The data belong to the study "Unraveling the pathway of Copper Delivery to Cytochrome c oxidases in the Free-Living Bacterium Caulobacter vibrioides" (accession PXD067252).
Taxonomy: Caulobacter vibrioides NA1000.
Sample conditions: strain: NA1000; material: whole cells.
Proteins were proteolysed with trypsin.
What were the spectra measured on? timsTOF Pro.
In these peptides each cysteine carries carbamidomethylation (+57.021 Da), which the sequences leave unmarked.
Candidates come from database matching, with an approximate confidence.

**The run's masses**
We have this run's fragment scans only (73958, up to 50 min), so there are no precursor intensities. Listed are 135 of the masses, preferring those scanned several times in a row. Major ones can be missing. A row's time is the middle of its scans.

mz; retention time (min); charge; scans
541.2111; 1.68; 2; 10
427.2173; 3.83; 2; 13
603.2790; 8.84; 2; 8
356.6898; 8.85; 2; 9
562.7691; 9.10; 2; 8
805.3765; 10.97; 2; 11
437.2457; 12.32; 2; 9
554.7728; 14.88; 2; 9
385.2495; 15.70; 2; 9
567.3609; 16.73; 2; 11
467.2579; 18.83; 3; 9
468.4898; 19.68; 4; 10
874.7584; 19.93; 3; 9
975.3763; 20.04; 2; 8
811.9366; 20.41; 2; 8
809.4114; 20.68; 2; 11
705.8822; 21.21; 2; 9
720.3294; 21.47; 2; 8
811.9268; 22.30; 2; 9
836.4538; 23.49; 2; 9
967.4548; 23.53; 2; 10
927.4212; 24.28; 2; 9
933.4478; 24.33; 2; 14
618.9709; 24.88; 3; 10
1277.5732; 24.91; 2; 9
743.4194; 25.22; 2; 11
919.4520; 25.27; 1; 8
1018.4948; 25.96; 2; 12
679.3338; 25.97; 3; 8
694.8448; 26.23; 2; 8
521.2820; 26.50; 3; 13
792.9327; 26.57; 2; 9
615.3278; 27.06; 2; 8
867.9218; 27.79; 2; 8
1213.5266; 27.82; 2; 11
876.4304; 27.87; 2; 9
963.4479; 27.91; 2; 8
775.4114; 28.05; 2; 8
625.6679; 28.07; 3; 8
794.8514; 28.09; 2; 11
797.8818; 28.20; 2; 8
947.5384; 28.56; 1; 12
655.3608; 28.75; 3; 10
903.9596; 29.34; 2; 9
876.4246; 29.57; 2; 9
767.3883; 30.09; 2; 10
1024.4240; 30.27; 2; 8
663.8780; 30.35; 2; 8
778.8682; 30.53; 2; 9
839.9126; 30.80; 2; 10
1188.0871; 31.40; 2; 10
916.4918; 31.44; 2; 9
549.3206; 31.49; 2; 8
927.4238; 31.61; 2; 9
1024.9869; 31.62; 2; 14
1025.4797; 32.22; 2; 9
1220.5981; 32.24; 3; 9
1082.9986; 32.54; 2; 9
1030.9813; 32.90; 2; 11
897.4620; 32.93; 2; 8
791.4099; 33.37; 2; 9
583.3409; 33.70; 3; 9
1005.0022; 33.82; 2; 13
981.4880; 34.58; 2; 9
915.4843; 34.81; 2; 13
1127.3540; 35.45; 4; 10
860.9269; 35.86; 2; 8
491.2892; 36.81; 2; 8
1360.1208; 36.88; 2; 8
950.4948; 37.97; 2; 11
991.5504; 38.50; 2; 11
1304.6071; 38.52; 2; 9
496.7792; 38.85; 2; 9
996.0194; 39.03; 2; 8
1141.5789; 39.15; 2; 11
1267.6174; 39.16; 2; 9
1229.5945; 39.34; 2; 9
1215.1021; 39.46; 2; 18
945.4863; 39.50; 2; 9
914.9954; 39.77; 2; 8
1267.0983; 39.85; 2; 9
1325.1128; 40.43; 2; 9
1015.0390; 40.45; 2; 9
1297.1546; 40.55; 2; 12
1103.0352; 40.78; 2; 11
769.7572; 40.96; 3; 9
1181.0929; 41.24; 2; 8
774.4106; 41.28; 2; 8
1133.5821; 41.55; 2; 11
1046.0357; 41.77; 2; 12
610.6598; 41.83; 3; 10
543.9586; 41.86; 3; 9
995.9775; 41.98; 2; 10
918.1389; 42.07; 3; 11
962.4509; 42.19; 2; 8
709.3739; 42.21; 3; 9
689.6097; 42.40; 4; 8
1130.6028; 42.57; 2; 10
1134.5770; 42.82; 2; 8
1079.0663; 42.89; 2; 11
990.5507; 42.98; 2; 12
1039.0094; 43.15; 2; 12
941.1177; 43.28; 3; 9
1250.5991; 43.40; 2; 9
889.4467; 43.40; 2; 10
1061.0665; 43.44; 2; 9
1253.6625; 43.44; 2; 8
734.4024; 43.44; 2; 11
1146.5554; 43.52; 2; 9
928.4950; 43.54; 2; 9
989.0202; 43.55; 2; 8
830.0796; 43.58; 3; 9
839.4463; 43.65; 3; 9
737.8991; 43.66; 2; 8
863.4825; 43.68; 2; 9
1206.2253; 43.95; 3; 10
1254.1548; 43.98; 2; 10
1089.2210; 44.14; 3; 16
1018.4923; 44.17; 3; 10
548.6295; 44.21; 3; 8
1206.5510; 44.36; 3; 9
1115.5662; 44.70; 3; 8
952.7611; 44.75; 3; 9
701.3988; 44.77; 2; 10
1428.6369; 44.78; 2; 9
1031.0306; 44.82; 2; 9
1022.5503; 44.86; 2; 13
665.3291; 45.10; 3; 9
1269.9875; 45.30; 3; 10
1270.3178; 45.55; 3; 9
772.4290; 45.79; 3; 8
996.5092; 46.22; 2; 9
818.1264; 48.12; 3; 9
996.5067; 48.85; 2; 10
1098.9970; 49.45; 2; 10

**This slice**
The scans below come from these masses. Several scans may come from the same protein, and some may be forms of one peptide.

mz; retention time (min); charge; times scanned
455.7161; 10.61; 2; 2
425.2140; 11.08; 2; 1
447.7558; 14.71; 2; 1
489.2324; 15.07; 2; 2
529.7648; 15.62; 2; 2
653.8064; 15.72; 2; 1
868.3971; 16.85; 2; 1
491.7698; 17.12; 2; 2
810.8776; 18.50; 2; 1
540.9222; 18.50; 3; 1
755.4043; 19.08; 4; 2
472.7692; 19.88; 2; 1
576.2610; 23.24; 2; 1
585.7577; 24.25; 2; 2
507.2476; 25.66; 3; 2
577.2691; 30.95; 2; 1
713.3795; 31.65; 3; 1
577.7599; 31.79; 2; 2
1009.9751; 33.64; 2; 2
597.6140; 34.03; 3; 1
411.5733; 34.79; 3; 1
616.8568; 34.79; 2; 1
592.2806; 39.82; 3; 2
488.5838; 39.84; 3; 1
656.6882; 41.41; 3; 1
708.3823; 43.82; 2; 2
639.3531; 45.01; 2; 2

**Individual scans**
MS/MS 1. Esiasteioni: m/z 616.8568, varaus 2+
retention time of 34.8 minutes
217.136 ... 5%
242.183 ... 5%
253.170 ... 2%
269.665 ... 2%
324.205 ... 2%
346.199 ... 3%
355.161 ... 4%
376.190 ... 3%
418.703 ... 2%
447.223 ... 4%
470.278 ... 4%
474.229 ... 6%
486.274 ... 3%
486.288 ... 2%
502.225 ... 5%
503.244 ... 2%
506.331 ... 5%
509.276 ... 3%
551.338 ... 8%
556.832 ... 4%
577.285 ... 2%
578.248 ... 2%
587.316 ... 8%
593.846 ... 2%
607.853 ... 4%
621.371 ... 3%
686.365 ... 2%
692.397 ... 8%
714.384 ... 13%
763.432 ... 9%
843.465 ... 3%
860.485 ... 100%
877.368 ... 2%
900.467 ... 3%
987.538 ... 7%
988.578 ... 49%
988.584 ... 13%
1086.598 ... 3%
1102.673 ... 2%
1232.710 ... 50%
Call: MLKPAADFLVK
Reliability: high, 99%
Assignments: 506.331 (y4) | 621.371 (y5) | 692.397 (y6) | 763.432 (y7) | 860.485 (y8) | 988.584 (y9) | 551.338 (y10 2+) | 470.278 (b4) | 987.538 (b9) | 1086.598 (b10) | 843.465 (y8-NH3) | 486.288 (y9-NH3 2+) | 217.136 (a2) | 607.853 (prec-H2O 2+) | 1232.710 (prec) | 355.161 (internal PAAD) | 447.223 (internal ADFL) | 502.225 (internal PAADF)

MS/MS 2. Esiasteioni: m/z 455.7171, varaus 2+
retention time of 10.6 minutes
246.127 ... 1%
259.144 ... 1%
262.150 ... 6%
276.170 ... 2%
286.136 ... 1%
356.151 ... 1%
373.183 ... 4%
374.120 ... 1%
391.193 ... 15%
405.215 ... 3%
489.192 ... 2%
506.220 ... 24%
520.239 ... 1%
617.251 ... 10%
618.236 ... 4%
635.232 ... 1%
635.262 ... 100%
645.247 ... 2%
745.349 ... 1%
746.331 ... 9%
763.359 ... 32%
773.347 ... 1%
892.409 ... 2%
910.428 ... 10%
Call: FKEDESR
Reliability: high, 99%
Assignments: 262.150 (y2) | 391.193 (y3) | 506.220 (y4) | 635.262 (y5) | 763.359 (y6) | 276.170 (b2) | 405.215 (b3) | 520.239 (b4) | 373.183 (y3-H2O) | 489.192 (y4-NH3) | 617.251 (y5-H2O) | 618.236 (y5-NH3) | 745.349 (y6-H2O) | 746.331 (y6-NH3) | 259.144 (b2-NH3) | 910.428 (prec) | 374.120 (internal EDE)

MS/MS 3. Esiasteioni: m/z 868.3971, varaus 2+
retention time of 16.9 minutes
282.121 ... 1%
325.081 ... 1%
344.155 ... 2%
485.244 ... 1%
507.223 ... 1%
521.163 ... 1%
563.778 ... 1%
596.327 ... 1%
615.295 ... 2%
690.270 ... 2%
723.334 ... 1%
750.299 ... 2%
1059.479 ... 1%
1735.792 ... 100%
Call: TGANYGADNQMRPGQR
Reliability: low, 60%
Assignments: 615.295 (y11 2+) | 344.155 (b4) | 507.223 (b5) | 750.299 (b8) | 596.327 (y5-NH3) | 485.244 (y8-NH3 2+) | 1735.792 (prec)

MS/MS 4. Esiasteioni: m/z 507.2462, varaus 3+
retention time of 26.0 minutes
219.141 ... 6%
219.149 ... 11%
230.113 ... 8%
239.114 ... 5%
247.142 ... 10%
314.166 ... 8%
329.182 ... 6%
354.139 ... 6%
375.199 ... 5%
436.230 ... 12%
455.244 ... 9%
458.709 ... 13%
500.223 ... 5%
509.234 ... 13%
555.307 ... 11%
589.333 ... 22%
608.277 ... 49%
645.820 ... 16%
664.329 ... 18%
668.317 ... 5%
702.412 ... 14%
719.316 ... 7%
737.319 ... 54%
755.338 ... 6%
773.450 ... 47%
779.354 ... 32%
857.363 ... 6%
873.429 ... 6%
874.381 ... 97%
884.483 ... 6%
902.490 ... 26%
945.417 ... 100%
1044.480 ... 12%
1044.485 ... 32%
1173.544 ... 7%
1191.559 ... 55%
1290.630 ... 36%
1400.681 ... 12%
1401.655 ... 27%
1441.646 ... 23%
Call: TQVFVAHEGDNFR
Reliability: high, 99%
Assignments: 436.230 (y3) | 608.277 (y5) | 737.319 (y6) | 874.381 (y7) | 945.417 (y8) | 1044.485 (y9) | 1191.559 (y10) | 1290.630 (y11) | 645.820 (y11 2+) | 230.113 (b2) | 329.182 (b3) | 719.316 (y6-H2O) | 857.363 (y7-NH3) | 1173.544 (y10-H2O) | 1400.681 (y12-H2O) | 1401.655 (y12-NH3) | 219.149 (internal VF-CO) | 247.142 (internal VF)

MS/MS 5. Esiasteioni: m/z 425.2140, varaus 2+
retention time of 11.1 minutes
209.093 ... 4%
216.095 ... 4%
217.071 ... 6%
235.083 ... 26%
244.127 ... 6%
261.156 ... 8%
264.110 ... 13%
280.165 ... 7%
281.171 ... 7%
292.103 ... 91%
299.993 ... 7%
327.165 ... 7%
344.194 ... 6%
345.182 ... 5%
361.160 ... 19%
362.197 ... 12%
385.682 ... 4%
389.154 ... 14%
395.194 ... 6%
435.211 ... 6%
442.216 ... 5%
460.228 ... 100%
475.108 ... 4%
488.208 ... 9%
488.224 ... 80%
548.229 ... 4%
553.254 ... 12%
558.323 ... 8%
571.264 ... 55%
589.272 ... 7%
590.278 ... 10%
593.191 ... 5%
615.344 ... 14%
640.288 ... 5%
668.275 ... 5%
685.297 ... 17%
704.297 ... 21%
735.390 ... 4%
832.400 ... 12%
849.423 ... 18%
Call: HN[Ammonia-loss]GPVTNK
Reliability: medium, 65%
Assignments: 261.156 (y2) | 558.323 (y5) | 615.344 (y6) | 235.083 (b2) | 292.103 (b3) | 389.154 (b4) | 488.224 (b5) | 589.272 (b6) | 244.127 (y2-NH3) | 344.194 (y3-H2O) | 217.071 (b2-H2O) | 571.264 (b6-H2O) | 685.297 (b7-H2O) | 264.110 (a3) | 361.160 (a4) | 460.228 (a5) | 849.423 (prec) | 216.095 (internal TN)

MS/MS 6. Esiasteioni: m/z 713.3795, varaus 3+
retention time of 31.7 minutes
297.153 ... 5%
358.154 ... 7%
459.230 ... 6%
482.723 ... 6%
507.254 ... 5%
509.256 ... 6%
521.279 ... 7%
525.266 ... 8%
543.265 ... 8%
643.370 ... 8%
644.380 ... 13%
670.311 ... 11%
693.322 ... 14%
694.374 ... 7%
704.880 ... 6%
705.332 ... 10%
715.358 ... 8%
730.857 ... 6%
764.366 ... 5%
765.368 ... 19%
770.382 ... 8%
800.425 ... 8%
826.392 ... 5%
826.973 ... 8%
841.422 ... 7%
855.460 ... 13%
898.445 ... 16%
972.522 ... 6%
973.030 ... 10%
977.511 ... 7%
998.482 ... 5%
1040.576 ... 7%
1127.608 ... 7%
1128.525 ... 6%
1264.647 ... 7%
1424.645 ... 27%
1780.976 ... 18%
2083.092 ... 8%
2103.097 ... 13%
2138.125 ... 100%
Call: GHYELAVAGLSGKPDPTAVQK
Reliability: fairly high, 90%
Assignments: 643.370 (y6) | 855.460 (y8) | 1040.576 (y10) | 1127.608 (y11) | 1780.976 (y18) | 972.522 (y19 2+) | 694.374 (y20 3+) | 358.154 (b3) | 770.382 (b7) | 841.422 (b8) | 898.445 (b9) | 2138.125 (prec) | 973.030 (y19 2+ isotope)

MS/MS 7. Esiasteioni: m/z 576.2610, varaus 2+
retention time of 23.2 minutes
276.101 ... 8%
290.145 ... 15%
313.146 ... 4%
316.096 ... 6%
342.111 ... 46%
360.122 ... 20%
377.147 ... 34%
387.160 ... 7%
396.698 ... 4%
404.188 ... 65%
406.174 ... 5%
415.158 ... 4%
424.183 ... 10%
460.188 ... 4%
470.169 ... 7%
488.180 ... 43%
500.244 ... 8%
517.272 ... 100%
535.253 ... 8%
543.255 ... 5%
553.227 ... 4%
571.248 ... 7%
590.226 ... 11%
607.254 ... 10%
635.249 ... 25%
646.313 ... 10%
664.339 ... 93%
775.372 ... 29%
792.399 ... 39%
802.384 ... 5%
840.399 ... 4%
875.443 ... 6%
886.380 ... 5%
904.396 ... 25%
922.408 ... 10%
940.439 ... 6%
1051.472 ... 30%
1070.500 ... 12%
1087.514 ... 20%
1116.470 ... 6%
Call: [Glu->pyro-Glu]-ETM[Oxidation]QFLNDR
Reliability: medium, 75%
Assignments: 290.145 (y2) | 404.188 (y3) | 517.272 (y4) | 664.339 (y5) | 792.399 (y6) | 396.698 (y6 2+) | 360.122 (b3) | 488.180 (b4) | 635.249 (b5) | 387.160 (y3-NH3) | 500.244 (y4-NH3) | 775.372 (y6-NH3) | 922.408 (y7-NH3) | 342.111 (b3-H2O) | 424.183 (b4-CH4SO) | 470.169 (b4-H2O) | 571.248 (b5-CH4SO) | 460.188 (a4) | 607.254 (a5) | 276.101 (internal M[Oxidation]Q) | 377.147 (internal TM[Oxidation]Q)

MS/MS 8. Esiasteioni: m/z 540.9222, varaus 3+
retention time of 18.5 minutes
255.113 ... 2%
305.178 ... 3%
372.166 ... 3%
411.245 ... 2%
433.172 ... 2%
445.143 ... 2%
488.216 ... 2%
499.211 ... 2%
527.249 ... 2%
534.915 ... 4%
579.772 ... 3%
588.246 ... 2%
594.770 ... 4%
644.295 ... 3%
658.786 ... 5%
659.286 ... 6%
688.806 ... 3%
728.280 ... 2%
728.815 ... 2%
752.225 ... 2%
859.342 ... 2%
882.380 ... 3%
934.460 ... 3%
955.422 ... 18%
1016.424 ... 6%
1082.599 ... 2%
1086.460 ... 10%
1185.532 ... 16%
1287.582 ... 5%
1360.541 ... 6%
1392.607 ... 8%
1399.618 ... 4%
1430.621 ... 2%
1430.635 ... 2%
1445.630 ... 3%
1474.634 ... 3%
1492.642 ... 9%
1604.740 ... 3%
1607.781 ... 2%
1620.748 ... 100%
Call: ARPDRDEDMVMTGK
Reliability: fairly high, 90%
Assignments: 305.178 (y3) | 955.422 (b8) | 1086.460 (b9) | 1185.532 (b10) | 658.786 (b11 2+) | 1474.634 (b13) | 1399.618 (b12-H2O) | 728.815 (b13-H2O 2+) | 534.915 (prec-H2O 3+) | 1620.748 (prec) | 728.280 (internal PDRDED) | 659.286 (b11 2+ isotope)

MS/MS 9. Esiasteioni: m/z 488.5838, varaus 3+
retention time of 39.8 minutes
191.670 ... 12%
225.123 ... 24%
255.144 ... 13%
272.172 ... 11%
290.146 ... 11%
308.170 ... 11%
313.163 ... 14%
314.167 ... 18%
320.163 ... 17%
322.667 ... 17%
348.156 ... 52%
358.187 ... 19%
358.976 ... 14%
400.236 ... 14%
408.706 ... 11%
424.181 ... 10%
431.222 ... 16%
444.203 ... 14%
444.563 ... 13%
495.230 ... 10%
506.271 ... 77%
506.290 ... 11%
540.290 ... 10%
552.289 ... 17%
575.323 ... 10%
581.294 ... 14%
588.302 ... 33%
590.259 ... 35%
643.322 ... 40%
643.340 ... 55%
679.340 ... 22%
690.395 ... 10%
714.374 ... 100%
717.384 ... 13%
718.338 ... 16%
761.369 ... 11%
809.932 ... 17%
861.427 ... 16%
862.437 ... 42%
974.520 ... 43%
Call: AAFAELFAHYAPR
Reliability: high, 99%
Assignments: 272.172 (y2) | 506.271 (y4) | 643.340 (y5) | 714.374 (y6) | 861.427 (y7) | 431.222 (y7 2+) | 974.520 (y8) | 552.289 (y9 2+) | 290.146 (b3) | 255.144 (y2-NH3) | 348.156 (internal FAE)

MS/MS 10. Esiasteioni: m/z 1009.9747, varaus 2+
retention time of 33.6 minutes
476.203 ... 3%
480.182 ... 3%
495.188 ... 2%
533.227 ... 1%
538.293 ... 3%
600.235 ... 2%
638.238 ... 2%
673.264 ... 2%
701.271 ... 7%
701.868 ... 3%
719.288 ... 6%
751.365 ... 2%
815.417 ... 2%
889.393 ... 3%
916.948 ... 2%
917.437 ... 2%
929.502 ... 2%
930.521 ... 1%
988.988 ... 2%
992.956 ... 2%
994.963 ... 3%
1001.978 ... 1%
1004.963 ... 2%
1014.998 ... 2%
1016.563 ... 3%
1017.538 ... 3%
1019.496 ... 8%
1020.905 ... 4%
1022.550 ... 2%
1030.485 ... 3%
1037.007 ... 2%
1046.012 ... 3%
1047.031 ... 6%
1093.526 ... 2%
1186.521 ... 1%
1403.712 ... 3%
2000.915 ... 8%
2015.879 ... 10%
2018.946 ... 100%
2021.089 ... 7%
Call: GEGTDSATPLAWSHAEYVK
Reliability: fairly high, 90%
Assignments: 538.293 (y4) | 1019.496 (y8) | 916.948 (y17 2+) | 719.288 (b8) | 815.417 (y7-H2O) | 600.235 (b7-H2O) | 701.271 (b8-H2O) | 2018.946 (prec)

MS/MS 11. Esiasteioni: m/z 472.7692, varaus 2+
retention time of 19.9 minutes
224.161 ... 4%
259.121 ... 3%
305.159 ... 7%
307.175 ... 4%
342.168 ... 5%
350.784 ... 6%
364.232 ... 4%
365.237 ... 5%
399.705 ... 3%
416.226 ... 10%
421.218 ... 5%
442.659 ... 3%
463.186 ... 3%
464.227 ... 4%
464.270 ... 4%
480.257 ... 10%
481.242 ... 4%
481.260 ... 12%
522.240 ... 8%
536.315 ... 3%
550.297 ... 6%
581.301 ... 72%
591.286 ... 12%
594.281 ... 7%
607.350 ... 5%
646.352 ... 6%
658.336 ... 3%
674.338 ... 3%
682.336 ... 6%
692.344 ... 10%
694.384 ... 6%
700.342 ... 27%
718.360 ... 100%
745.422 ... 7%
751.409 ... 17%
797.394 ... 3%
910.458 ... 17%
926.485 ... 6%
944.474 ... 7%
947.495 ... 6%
Call: IIHTSAFR
Reliability: high, 99%
Assignments: 480.257 (y4) | 581.301 (y5) | 718.360 (y6) | 416.226 (y7 2+) | 364.232 (b3) | 305.159 (y2-NH3) | 700.342 (y6-H2O)

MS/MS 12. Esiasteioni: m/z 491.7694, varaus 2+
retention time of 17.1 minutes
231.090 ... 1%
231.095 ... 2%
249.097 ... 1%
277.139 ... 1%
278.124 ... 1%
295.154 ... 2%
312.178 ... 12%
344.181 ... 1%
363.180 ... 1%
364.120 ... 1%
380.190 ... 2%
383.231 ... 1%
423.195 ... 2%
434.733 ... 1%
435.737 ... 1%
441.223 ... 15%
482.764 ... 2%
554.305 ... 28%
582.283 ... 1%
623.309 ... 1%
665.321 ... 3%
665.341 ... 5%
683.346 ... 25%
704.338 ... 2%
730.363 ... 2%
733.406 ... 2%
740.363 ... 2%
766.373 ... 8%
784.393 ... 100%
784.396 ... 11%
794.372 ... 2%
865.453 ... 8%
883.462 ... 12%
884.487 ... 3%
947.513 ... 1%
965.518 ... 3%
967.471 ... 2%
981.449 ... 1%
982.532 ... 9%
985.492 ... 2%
Call: VVTELEHR
Reliability: high, 99%
Assignments: 312.178 (y2) | 441.223 (y3) | 554.305 (y4) | 683.346 (y5) | 784.393 (y6) | 883.462 (y7) | 295.154 (y2-NH3) | 665.341 (y5-H2O) | 865.453 (y7-H2O) | 482.764 (prec-H2O 2+) | 982.532 (prec) | 231.095 (internal TE) | 344.181 (internal TEL) | 380.190 (internal LEH)

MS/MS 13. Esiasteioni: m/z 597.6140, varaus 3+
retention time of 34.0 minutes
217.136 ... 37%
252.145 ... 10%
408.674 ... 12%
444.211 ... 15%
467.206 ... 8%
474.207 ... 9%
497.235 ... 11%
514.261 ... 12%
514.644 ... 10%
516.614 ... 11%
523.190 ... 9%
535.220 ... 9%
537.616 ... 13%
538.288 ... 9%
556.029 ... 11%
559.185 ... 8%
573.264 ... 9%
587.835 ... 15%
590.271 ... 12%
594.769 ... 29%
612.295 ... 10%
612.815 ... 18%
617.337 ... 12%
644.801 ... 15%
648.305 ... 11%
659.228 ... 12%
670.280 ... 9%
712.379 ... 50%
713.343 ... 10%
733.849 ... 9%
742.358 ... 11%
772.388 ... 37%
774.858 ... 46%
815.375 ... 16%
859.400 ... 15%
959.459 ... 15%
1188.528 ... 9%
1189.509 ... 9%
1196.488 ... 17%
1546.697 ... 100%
Call: MIGAMVDDVM[Oxidation]GETLHR
Reliability: fairly high, 90%
Assignments: 712.379 (y6) | 859.400 (y7) | 1188.528 (y10) | 594.769 (y10 2+) | 1546.697 (y14) | 217.136 (a2)

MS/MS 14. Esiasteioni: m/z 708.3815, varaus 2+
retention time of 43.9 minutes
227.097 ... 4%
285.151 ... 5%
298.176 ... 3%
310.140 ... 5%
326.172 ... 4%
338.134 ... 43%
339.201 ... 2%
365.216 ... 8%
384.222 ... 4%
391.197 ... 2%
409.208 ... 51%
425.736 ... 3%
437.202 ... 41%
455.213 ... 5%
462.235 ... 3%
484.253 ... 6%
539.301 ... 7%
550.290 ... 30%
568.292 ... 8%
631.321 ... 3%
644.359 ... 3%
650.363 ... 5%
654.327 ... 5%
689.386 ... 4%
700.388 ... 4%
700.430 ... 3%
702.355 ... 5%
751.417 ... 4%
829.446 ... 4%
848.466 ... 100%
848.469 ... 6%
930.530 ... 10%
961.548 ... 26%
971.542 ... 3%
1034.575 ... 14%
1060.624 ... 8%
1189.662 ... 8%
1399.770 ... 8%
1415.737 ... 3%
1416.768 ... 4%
Call: EPEVLPTVWFAK
Reliability: high, 99%
Assignments: 365.216 (y3) | 650.363 (y5) | 751.417 (y6) | 848.466 (y7) | 961.548 (y8) | 1060.624 (y9) | 1189.662 (y10) | 455.213 (b4) | 568.292 (b5) | 338.134 (b3-H2O) | 437.202 (b4-H2O) | 550.290 (b5-H2O) | 298.176 (internal PTV) | 326.172 (internal PEV) | 484.253 (internal PTVW) | 631.321 (internal PTVWF)

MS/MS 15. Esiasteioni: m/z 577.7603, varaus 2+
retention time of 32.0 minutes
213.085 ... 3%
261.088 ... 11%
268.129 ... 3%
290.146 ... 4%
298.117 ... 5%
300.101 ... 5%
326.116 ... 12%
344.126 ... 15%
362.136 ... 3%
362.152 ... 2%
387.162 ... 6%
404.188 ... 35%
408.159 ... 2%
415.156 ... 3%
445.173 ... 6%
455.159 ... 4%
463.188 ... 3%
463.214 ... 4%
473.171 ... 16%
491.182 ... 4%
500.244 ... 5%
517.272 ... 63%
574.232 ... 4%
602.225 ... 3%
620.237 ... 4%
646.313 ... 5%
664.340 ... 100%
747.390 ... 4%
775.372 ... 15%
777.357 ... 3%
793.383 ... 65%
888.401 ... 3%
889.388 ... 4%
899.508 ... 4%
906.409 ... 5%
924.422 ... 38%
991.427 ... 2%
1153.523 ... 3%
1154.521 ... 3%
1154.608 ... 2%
Call: ETMQ[Deamidated]FLNDR
Reliability: high, 99%
Assignments: 290.146 (y2) | 404.188 (y3) | 517.272 (y4) | 664.340 (y5) | 793.383 (y6) | 924.422 (y7) | 362.136 (b3) | 491.182 (b4) | 387.162 (y3-NH3) | 500.244 (y4-NH3) | 775.372 (y6-H2O) | 906.409 (y7-H2O) | 213.085 (b2-H2O) | 344.126 (b3-H2O) | 473.171 (b4-H2O) | 620.237 (b5-H2O) | 463.188 (a4) | 1154.521 (prec) | 261.088 (internal MQ[Deamidated]) | 408.159 (internal MQ[Deamidated]F)

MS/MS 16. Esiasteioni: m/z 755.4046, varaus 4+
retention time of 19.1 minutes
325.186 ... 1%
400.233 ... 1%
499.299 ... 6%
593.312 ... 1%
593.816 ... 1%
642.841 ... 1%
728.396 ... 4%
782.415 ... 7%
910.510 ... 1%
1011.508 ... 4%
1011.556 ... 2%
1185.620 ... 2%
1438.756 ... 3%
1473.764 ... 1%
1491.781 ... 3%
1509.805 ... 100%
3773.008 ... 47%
Call: LLDGDQVISM[Oxidation]AVLRSVDATPAERAAYLK
Reliability: very low, 30%
Assignments: 1491.781 (y14) | 1473.764 (y14-H2O) | 1509.805 (b14-H2O)

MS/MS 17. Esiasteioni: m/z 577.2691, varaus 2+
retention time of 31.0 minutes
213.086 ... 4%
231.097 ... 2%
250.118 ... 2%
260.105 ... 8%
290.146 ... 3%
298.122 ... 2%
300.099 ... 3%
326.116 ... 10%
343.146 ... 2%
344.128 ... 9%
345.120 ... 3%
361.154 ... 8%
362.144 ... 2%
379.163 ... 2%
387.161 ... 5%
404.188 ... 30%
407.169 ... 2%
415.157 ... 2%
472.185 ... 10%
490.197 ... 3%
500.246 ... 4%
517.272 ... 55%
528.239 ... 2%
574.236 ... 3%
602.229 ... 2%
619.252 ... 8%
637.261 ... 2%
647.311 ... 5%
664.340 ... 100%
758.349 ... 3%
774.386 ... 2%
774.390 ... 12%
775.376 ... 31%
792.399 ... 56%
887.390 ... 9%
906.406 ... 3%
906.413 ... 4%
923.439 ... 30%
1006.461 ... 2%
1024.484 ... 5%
Compared with scan 15, this peptide measures about 0.98 Da lighter. Shared peaks include scan 15's y2, y3, y4 and y5. Shifted by that mass: that scan's b4 to 490.197, y6 to 792.399, y7 to 923.439.
Call: ETMQFLNDR
Reliability: high, 99%
Assignments: 290.146 (y2) | 404.188 (y3) | 517.272 (y4) | 664.340 (y5) | 792.399 (y6) | 923.439 (y7) | 1024.484 (y8) | 231.097 (b2) | 490.197 (b4) | 637.261 (b5) | 387.161 (y3-NH3) | 500.246 (y4-NH3) | 647.311 (y5-NH3) | 774.390 (y6-H2O) | 775.376 (y6-NH3) | 906.413 (y7-NH3) | 213.086 (b2-H2O) | 344.128 (b3-H2O) | 472.185 (b4-H2O) | 619.252 (b5-H2O) | 260.105 (internal MQ) | 361.154 (internal TMQ)

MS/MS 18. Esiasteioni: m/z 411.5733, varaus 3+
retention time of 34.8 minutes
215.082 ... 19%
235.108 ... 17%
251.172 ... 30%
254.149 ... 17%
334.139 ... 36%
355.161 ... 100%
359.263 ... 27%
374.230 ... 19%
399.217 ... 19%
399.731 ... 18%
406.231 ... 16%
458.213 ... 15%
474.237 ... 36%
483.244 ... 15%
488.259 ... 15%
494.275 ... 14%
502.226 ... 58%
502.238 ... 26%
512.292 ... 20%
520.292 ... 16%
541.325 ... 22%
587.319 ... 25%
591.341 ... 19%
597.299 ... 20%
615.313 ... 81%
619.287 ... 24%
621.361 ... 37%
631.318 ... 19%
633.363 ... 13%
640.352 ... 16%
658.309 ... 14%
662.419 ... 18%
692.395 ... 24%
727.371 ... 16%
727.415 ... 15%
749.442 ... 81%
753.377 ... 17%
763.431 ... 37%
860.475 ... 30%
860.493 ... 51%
The same neutral mass as scan 1, in a different charge state and at about the same time. Recurring here: scan 1's y5, y6, y7 and y8.
Call: MLKPAADFLVK
Reliability: high, 99%
Assignments: 359.263 (y3) | 621.361 (y5) | 692.395 (y6) | 763.431 (y7) | 860.493 (y8) | 541.325 (b5) | 727.371 (b7) | 494.275 (b9 2+) | 334.139 (internal ADF) | 355.161 (internal PAAD) | 502.226 (internal PAADF) | 615.313 (internal PAADFL)

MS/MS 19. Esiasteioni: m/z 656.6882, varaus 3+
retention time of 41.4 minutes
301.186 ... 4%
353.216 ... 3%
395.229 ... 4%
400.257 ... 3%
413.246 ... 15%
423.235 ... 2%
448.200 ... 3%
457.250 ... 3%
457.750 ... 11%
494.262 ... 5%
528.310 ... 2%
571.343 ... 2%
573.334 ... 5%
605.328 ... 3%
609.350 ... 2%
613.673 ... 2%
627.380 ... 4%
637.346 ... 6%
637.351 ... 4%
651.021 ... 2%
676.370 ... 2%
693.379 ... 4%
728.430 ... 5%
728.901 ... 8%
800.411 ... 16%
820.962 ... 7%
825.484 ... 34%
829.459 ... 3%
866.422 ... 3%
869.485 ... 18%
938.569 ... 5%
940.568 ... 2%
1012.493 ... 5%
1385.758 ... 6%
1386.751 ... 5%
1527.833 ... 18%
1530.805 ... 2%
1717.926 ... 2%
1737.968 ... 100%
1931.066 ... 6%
Call: ETPLAAFHYLPTVQVGPK
Reliability: high, 99%
Assignments: 301.186 (y3) | 400.257 (y4) | 528.310 (y5) | 627.380 (y6) | 728.430 (y7) | 825.484 (y8) | 413.246 (y8 2+) | 938.569 (y9) | 1385.758 (y12) | 693.379 (y12 2+) | 728.901 (y13 2+) | 1527.833 (y14) | 820.962 (y15 2+) | 1737.968 (y16) | 869.485 (y16 2+) | 613.673 (y17 3+) | 494.262 (b5-H2O) | 1012.493 (b9-H2O) | 651.021 (prec-NH3 3+) | 353.216 (internal PLAA) | 448.200 (internal FHY) | 637.346 (internal PLAAFH) | 1386.751 (y12 isotope)

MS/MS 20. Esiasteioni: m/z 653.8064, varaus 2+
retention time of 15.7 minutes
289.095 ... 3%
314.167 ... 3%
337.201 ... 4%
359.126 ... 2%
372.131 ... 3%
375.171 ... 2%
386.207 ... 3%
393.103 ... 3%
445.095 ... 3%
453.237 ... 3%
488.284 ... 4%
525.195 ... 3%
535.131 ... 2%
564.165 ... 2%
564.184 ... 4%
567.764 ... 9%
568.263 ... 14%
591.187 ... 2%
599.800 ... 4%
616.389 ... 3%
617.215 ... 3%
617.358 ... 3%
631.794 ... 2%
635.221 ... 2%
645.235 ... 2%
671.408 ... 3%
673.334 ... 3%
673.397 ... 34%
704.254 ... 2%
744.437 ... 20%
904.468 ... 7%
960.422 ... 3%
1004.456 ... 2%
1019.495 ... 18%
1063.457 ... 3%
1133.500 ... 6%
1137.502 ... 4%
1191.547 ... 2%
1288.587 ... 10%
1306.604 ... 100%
Call: TADDCAGKLEAR
Reliability: high, 99%
Assignments: 488.284 (y4) | 673.397 (y6) | 337.201 (y6 2+) | 744.437 (y7) | 904.468 (y8) | 1019.495 (y9) | 567.764 (y10 2+) | 1306.604 (prec) | 289.095 (internal CAG)

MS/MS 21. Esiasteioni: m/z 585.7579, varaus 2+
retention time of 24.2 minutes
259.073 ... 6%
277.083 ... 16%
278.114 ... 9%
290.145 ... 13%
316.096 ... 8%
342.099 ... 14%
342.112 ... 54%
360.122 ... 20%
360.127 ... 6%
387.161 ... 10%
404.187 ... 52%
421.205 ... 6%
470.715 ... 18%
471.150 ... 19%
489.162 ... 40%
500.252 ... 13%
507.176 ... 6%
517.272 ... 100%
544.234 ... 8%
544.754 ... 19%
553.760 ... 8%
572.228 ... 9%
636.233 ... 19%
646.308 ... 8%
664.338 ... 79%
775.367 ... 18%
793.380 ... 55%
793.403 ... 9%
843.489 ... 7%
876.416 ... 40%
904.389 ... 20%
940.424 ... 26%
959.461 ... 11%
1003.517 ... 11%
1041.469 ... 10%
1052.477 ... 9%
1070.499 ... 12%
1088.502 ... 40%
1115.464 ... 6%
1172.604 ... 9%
Against scan 15, this peptide measures about 16.00 Da heavier. Shared peaks include scan 15's y2, y3, y4, y5 and y6. Shifted by that mass: that scan's b4 to 507.176, y7 to 940.424.
Call: ETM[Oxidation]Q[Deamidated]FLNDR
Reliability: high, 99%
Assignments: 290.145 (y2) | 404.187 (y3) | 517.272 (y4) | 664.338 (y5) | 793.380 (y6) | 940.424 (y7) | 470.715 (y7 2+) | 1041.469 (y8) | 507.176 (b4) | 387.161 (y3-NH3) | 500.252 (y4-NH3) | 775.367 (y6-H2O) | 876.416 (y7-CH4SO) | 360.122 (b3-H2O) | 489.162 (b4-H2O) | 636.233 (b5-H2O) | 553.760 (prec-CH4SO 2+) | 277.083 (internal M[Oxidation]Q[Deamidated])

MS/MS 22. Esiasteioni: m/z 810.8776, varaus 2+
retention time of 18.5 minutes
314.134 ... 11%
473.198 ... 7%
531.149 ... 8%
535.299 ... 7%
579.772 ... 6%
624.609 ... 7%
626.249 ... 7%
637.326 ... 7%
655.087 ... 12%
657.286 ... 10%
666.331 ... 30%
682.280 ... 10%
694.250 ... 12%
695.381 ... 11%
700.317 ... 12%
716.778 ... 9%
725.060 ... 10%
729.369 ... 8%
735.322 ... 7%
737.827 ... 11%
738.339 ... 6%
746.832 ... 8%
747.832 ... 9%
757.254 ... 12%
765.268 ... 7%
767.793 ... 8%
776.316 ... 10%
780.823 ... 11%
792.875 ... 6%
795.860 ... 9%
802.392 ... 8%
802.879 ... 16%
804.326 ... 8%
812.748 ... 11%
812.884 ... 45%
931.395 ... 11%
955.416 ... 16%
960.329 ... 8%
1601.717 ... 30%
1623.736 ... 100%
Call: ARPDRDEDMVMTGK
Reliability: low, 60%
Assignments: 535.299 (y5) | 666.331 (y6) | 955.416 (b8) | 737.827 (b13 2+) | 700.317 (b12-H2O 2+)

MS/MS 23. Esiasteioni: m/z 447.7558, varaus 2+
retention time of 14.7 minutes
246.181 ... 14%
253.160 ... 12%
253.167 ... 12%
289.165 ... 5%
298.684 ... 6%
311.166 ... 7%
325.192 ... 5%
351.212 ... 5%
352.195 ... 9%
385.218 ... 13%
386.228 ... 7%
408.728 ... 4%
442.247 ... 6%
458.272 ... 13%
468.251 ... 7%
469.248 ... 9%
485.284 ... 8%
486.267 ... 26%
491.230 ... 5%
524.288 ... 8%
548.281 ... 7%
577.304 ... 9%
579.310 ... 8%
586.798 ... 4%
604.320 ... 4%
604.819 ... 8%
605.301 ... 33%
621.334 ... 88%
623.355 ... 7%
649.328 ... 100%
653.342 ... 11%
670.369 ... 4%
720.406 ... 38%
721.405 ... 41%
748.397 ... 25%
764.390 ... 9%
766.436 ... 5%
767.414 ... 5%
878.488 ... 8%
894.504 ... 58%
Call: IRDTYVK
Reliability: fairly high, 90%
Assignments: 246.181 (y2) | 385.218 (b3) | 486.267 (b4) | 649.328 (b5) | 748.397 (b6) | 764.390 (y6-NH3) | 253.167 (b2-NH3) | 468.251 (b4-H2O) | 458.272 (a4) | 621.334 (a5) | 720.406 (a6) | 894.504 (prec)

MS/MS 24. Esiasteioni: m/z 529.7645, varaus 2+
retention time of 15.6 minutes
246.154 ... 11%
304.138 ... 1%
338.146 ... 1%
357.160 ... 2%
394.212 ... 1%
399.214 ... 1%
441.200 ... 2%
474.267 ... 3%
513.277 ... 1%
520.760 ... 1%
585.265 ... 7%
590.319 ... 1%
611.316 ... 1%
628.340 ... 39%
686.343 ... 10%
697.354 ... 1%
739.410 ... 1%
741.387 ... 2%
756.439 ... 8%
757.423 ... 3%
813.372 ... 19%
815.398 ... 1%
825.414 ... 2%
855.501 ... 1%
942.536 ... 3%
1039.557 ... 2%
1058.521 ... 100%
Call: SERPDLDAR
Reliability: fairly high, 90%
Assignments: 246.154 (y2) | 474.267 (y4) | 686.343 (y6) | 585.265 (b5) | 813.372 (b7) | 825.414 (y7-NH3) | 520.760 (prec-H2O 2+) | 1058.521 (prec) | 441.200 (internal PDLD)
Looks chimeric with: DSVKPLNER (2+, m/z 529.29): 628.340 (y5) | 756.439 (y6) | 855.501 (y7) | 942.536 (y8)

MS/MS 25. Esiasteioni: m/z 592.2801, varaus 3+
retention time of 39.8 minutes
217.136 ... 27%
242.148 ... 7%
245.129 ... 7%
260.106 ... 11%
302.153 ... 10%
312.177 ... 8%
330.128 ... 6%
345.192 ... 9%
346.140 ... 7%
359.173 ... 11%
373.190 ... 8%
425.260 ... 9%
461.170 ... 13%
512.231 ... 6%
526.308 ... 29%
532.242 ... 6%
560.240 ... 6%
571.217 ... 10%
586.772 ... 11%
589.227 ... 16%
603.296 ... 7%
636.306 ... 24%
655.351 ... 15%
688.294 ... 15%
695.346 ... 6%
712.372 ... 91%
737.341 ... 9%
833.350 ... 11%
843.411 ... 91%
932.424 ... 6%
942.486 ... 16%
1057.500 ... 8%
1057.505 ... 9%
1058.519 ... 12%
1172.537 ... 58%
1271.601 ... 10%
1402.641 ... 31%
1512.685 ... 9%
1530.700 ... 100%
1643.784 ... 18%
Compared with scan 13, this peptide measures about 16.00 Da lighter. Shared peaks include scan 13's y6. Shifted by that mass, divided by the ion's charge: that scan's y7 to 843.411, y10 to 1172.537, y10 2+ to 586.772, y14 to 1530.700.
Call: MIGAMVDDVMGETLHR
Reliability: high, 99%
Assignments: 312.177 (y2) | 425.260 (y3) | 526.308 (y4) | 655.351 (y5) | 712.372 (y6) | 843.411 (y7) | 942.486 (y8) | 1057.505 (y9) | 1172.537 (y10) | 586.772 (y10 2+) | 1271.601 (y11) | 636.306 (y11 2+) | 1402.641 (y12) | 737.341 (y13 2+) | 1530.700 (y14) | 1643.784 (y15) | 245.129 (b2) | 302.153 (b3) | 373.190 (b4) | 603.296 (b6) | 833.350 (b8) | 932.424 (b9) | 695.346 (y6-NH3) | 1512.685 (y14-H2O) | 217.136 (a2) | 242.148 (internal IGA) | 260.106 (internal GAM) | 330.128 (internal VDD) | 346.140 (internal MVD) | 359.173 (internal GAMV) | 461.170 (internal MVDD)

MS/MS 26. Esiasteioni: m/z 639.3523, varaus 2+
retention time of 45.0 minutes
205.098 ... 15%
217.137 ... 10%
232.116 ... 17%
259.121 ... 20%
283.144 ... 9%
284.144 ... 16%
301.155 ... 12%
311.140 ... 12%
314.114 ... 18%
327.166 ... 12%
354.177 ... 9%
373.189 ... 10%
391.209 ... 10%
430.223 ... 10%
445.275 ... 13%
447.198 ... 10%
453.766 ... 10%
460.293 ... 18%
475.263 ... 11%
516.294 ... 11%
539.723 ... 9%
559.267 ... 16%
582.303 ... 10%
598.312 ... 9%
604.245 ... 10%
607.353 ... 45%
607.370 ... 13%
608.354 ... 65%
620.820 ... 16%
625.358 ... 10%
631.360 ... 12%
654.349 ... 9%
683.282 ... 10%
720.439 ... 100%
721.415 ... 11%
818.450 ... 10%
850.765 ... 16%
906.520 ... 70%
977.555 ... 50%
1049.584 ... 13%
Call: ASAAAWIFTIAR
Reliability: fairly high, 90%
Assignments: 460.293 (y4) | 607.353 (y5) | 720.439 (y6) | 906.520 (y7) | 453.766 (y7 2+) | 977.555 (y8) | 301.155 (b4) | 516.294 (y9-NH3 2+) | 283.144 (b4-H2O) | 354.177 (b5-H2O)

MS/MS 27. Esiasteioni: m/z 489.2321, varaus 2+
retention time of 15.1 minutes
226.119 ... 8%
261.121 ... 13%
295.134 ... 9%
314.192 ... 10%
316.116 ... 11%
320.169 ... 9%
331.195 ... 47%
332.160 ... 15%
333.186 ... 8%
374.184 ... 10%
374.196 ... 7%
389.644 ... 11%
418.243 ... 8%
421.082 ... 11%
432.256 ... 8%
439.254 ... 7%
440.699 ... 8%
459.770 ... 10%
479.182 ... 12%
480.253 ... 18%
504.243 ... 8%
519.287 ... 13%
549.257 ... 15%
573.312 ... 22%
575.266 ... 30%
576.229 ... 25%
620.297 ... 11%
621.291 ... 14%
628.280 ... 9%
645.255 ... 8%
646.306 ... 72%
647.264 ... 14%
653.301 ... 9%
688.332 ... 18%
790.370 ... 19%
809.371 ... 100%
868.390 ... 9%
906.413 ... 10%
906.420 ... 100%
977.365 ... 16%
Call: APYAEDPSK
Reliability: high, 99%
Assignments: 331.195 (y3) | 575.266 (y5) | 646.306 (y6) | 809.371 (y7) | 906.420 (y8) | 332.160 (b3) | 647.264 (b6) | 261.121 (internal PY) | 316.116 (internal AED) | 576.229 (internal PYAED)

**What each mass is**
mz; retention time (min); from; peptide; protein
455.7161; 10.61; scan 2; FKEDESR; CCNA_02087
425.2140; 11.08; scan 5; HN[Ammonia-loss]GPVTNK (uncertain); CCNA_02087, if the peptide is right
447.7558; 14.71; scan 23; IRDTYVK; Glucoamylase (A0A0H3C8W2)
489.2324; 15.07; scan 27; APYAEDPSK; CCNA_02087
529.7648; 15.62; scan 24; SERPDLDAR; CCNA_02087
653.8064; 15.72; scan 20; TADDCAGKLEAR; Glucoamylase (A0A0H3C8W2)
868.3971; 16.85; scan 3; TGANYGADNQMRPGQR (uncertain); Glucoamylase (A0A0H3C8W2), if the peptide is right
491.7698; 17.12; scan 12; VVTELEHR; CCNA_02087
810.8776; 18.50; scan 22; ARPDRDEDMVMTGK (uncertain); Xanthine dehydrogenase large subunit (A0A0H3CAI4), if the peptide is right
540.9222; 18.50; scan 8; ARPDRDEDMVMTGK; Xanthine dehydrogenase large subunit (A0A0H3CAI4)
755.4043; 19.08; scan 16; LLDGDQVISM[Oxidation]AVLRSVDATPAERAAYLK (only a guess); -
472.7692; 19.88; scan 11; IIHTSAFR; CCNA_02087
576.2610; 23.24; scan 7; [Glu->pyro-Glu]-ETM[Oxidation]QFLNDR (uncertain); -
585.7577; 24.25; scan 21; ETM[Oxidation]Q[Deamidated]FLNDR; -
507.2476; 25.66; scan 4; TQVFVAHEGDNFR; CCNA_02087
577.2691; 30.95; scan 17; ETMQFLNDR; -
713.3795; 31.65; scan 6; GHYELAVAGLSGKPDPTAVQK; Glucoamylase (A0A0H3C8W2)
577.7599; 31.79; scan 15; ETMQ[Deamidated]FLNDR; -
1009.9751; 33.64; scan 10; GEGTDSATPLAWSHAEYVK; Glucoamylase (A0A0H3C8W2)
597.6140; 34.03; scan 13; MIGAMVDDVM[Oxidation]GETLHR; CCNA_02087
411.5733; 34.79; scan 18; MLKPAADFLVK; Glucoamylase (A0A0H3C8W2)
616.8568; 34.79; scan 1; MLKPAADFLVK; Glucoamylase (A0A0H3C8W2)
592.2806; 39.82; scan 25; MIGAMVDDVMGETLHR; CCNA_02087
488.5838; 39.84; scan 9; AAFAELFAHYAPR; RNA polymerase sigma factor (A0A0H3C7K2)
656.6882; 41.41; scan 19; ETPLAAFHYLPTVQVGPK; Glucoamylase (A0A0H3C8W2)
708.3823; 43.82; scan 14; EPEVLPTVWFAK; CCNA_02087
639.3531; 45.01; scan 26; ASAAAWIFTIAR; RNA polymerase sigma factor (A0A0H3C7K2)

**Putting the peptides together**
- Scans 1, 6, 10, 18, 19, 20 and 23: 6 peptides of Glucoamylase (CCNA_02365, A0A0H3C8W2). These scans cover residues 373-390, 449-459, 522-533, 672-699 and 730-748 of its 771 residues. Scan 3 may belong here too.
- Scans 2, 4, 11, 12, 13, 14, 24, 25 and 27: 8 peptides of Deoxyguanosinetriphosphate triphosphohydrolase-like protein (CCNA_02087, B8GX62). These scans cover residues 11-19, 25-31, 43-50, 56-68, 136-143, 243-251, 261-276 and 344-355 of its 394 residues. Scan 5 may belong here too.
- Scans 9 and 26: 2 peptides of RNA polymerase sigma factor (CCNA_00685, A0A0H3C7K2). These scans cover residues 40-52 and 90-101 of its 205 residues.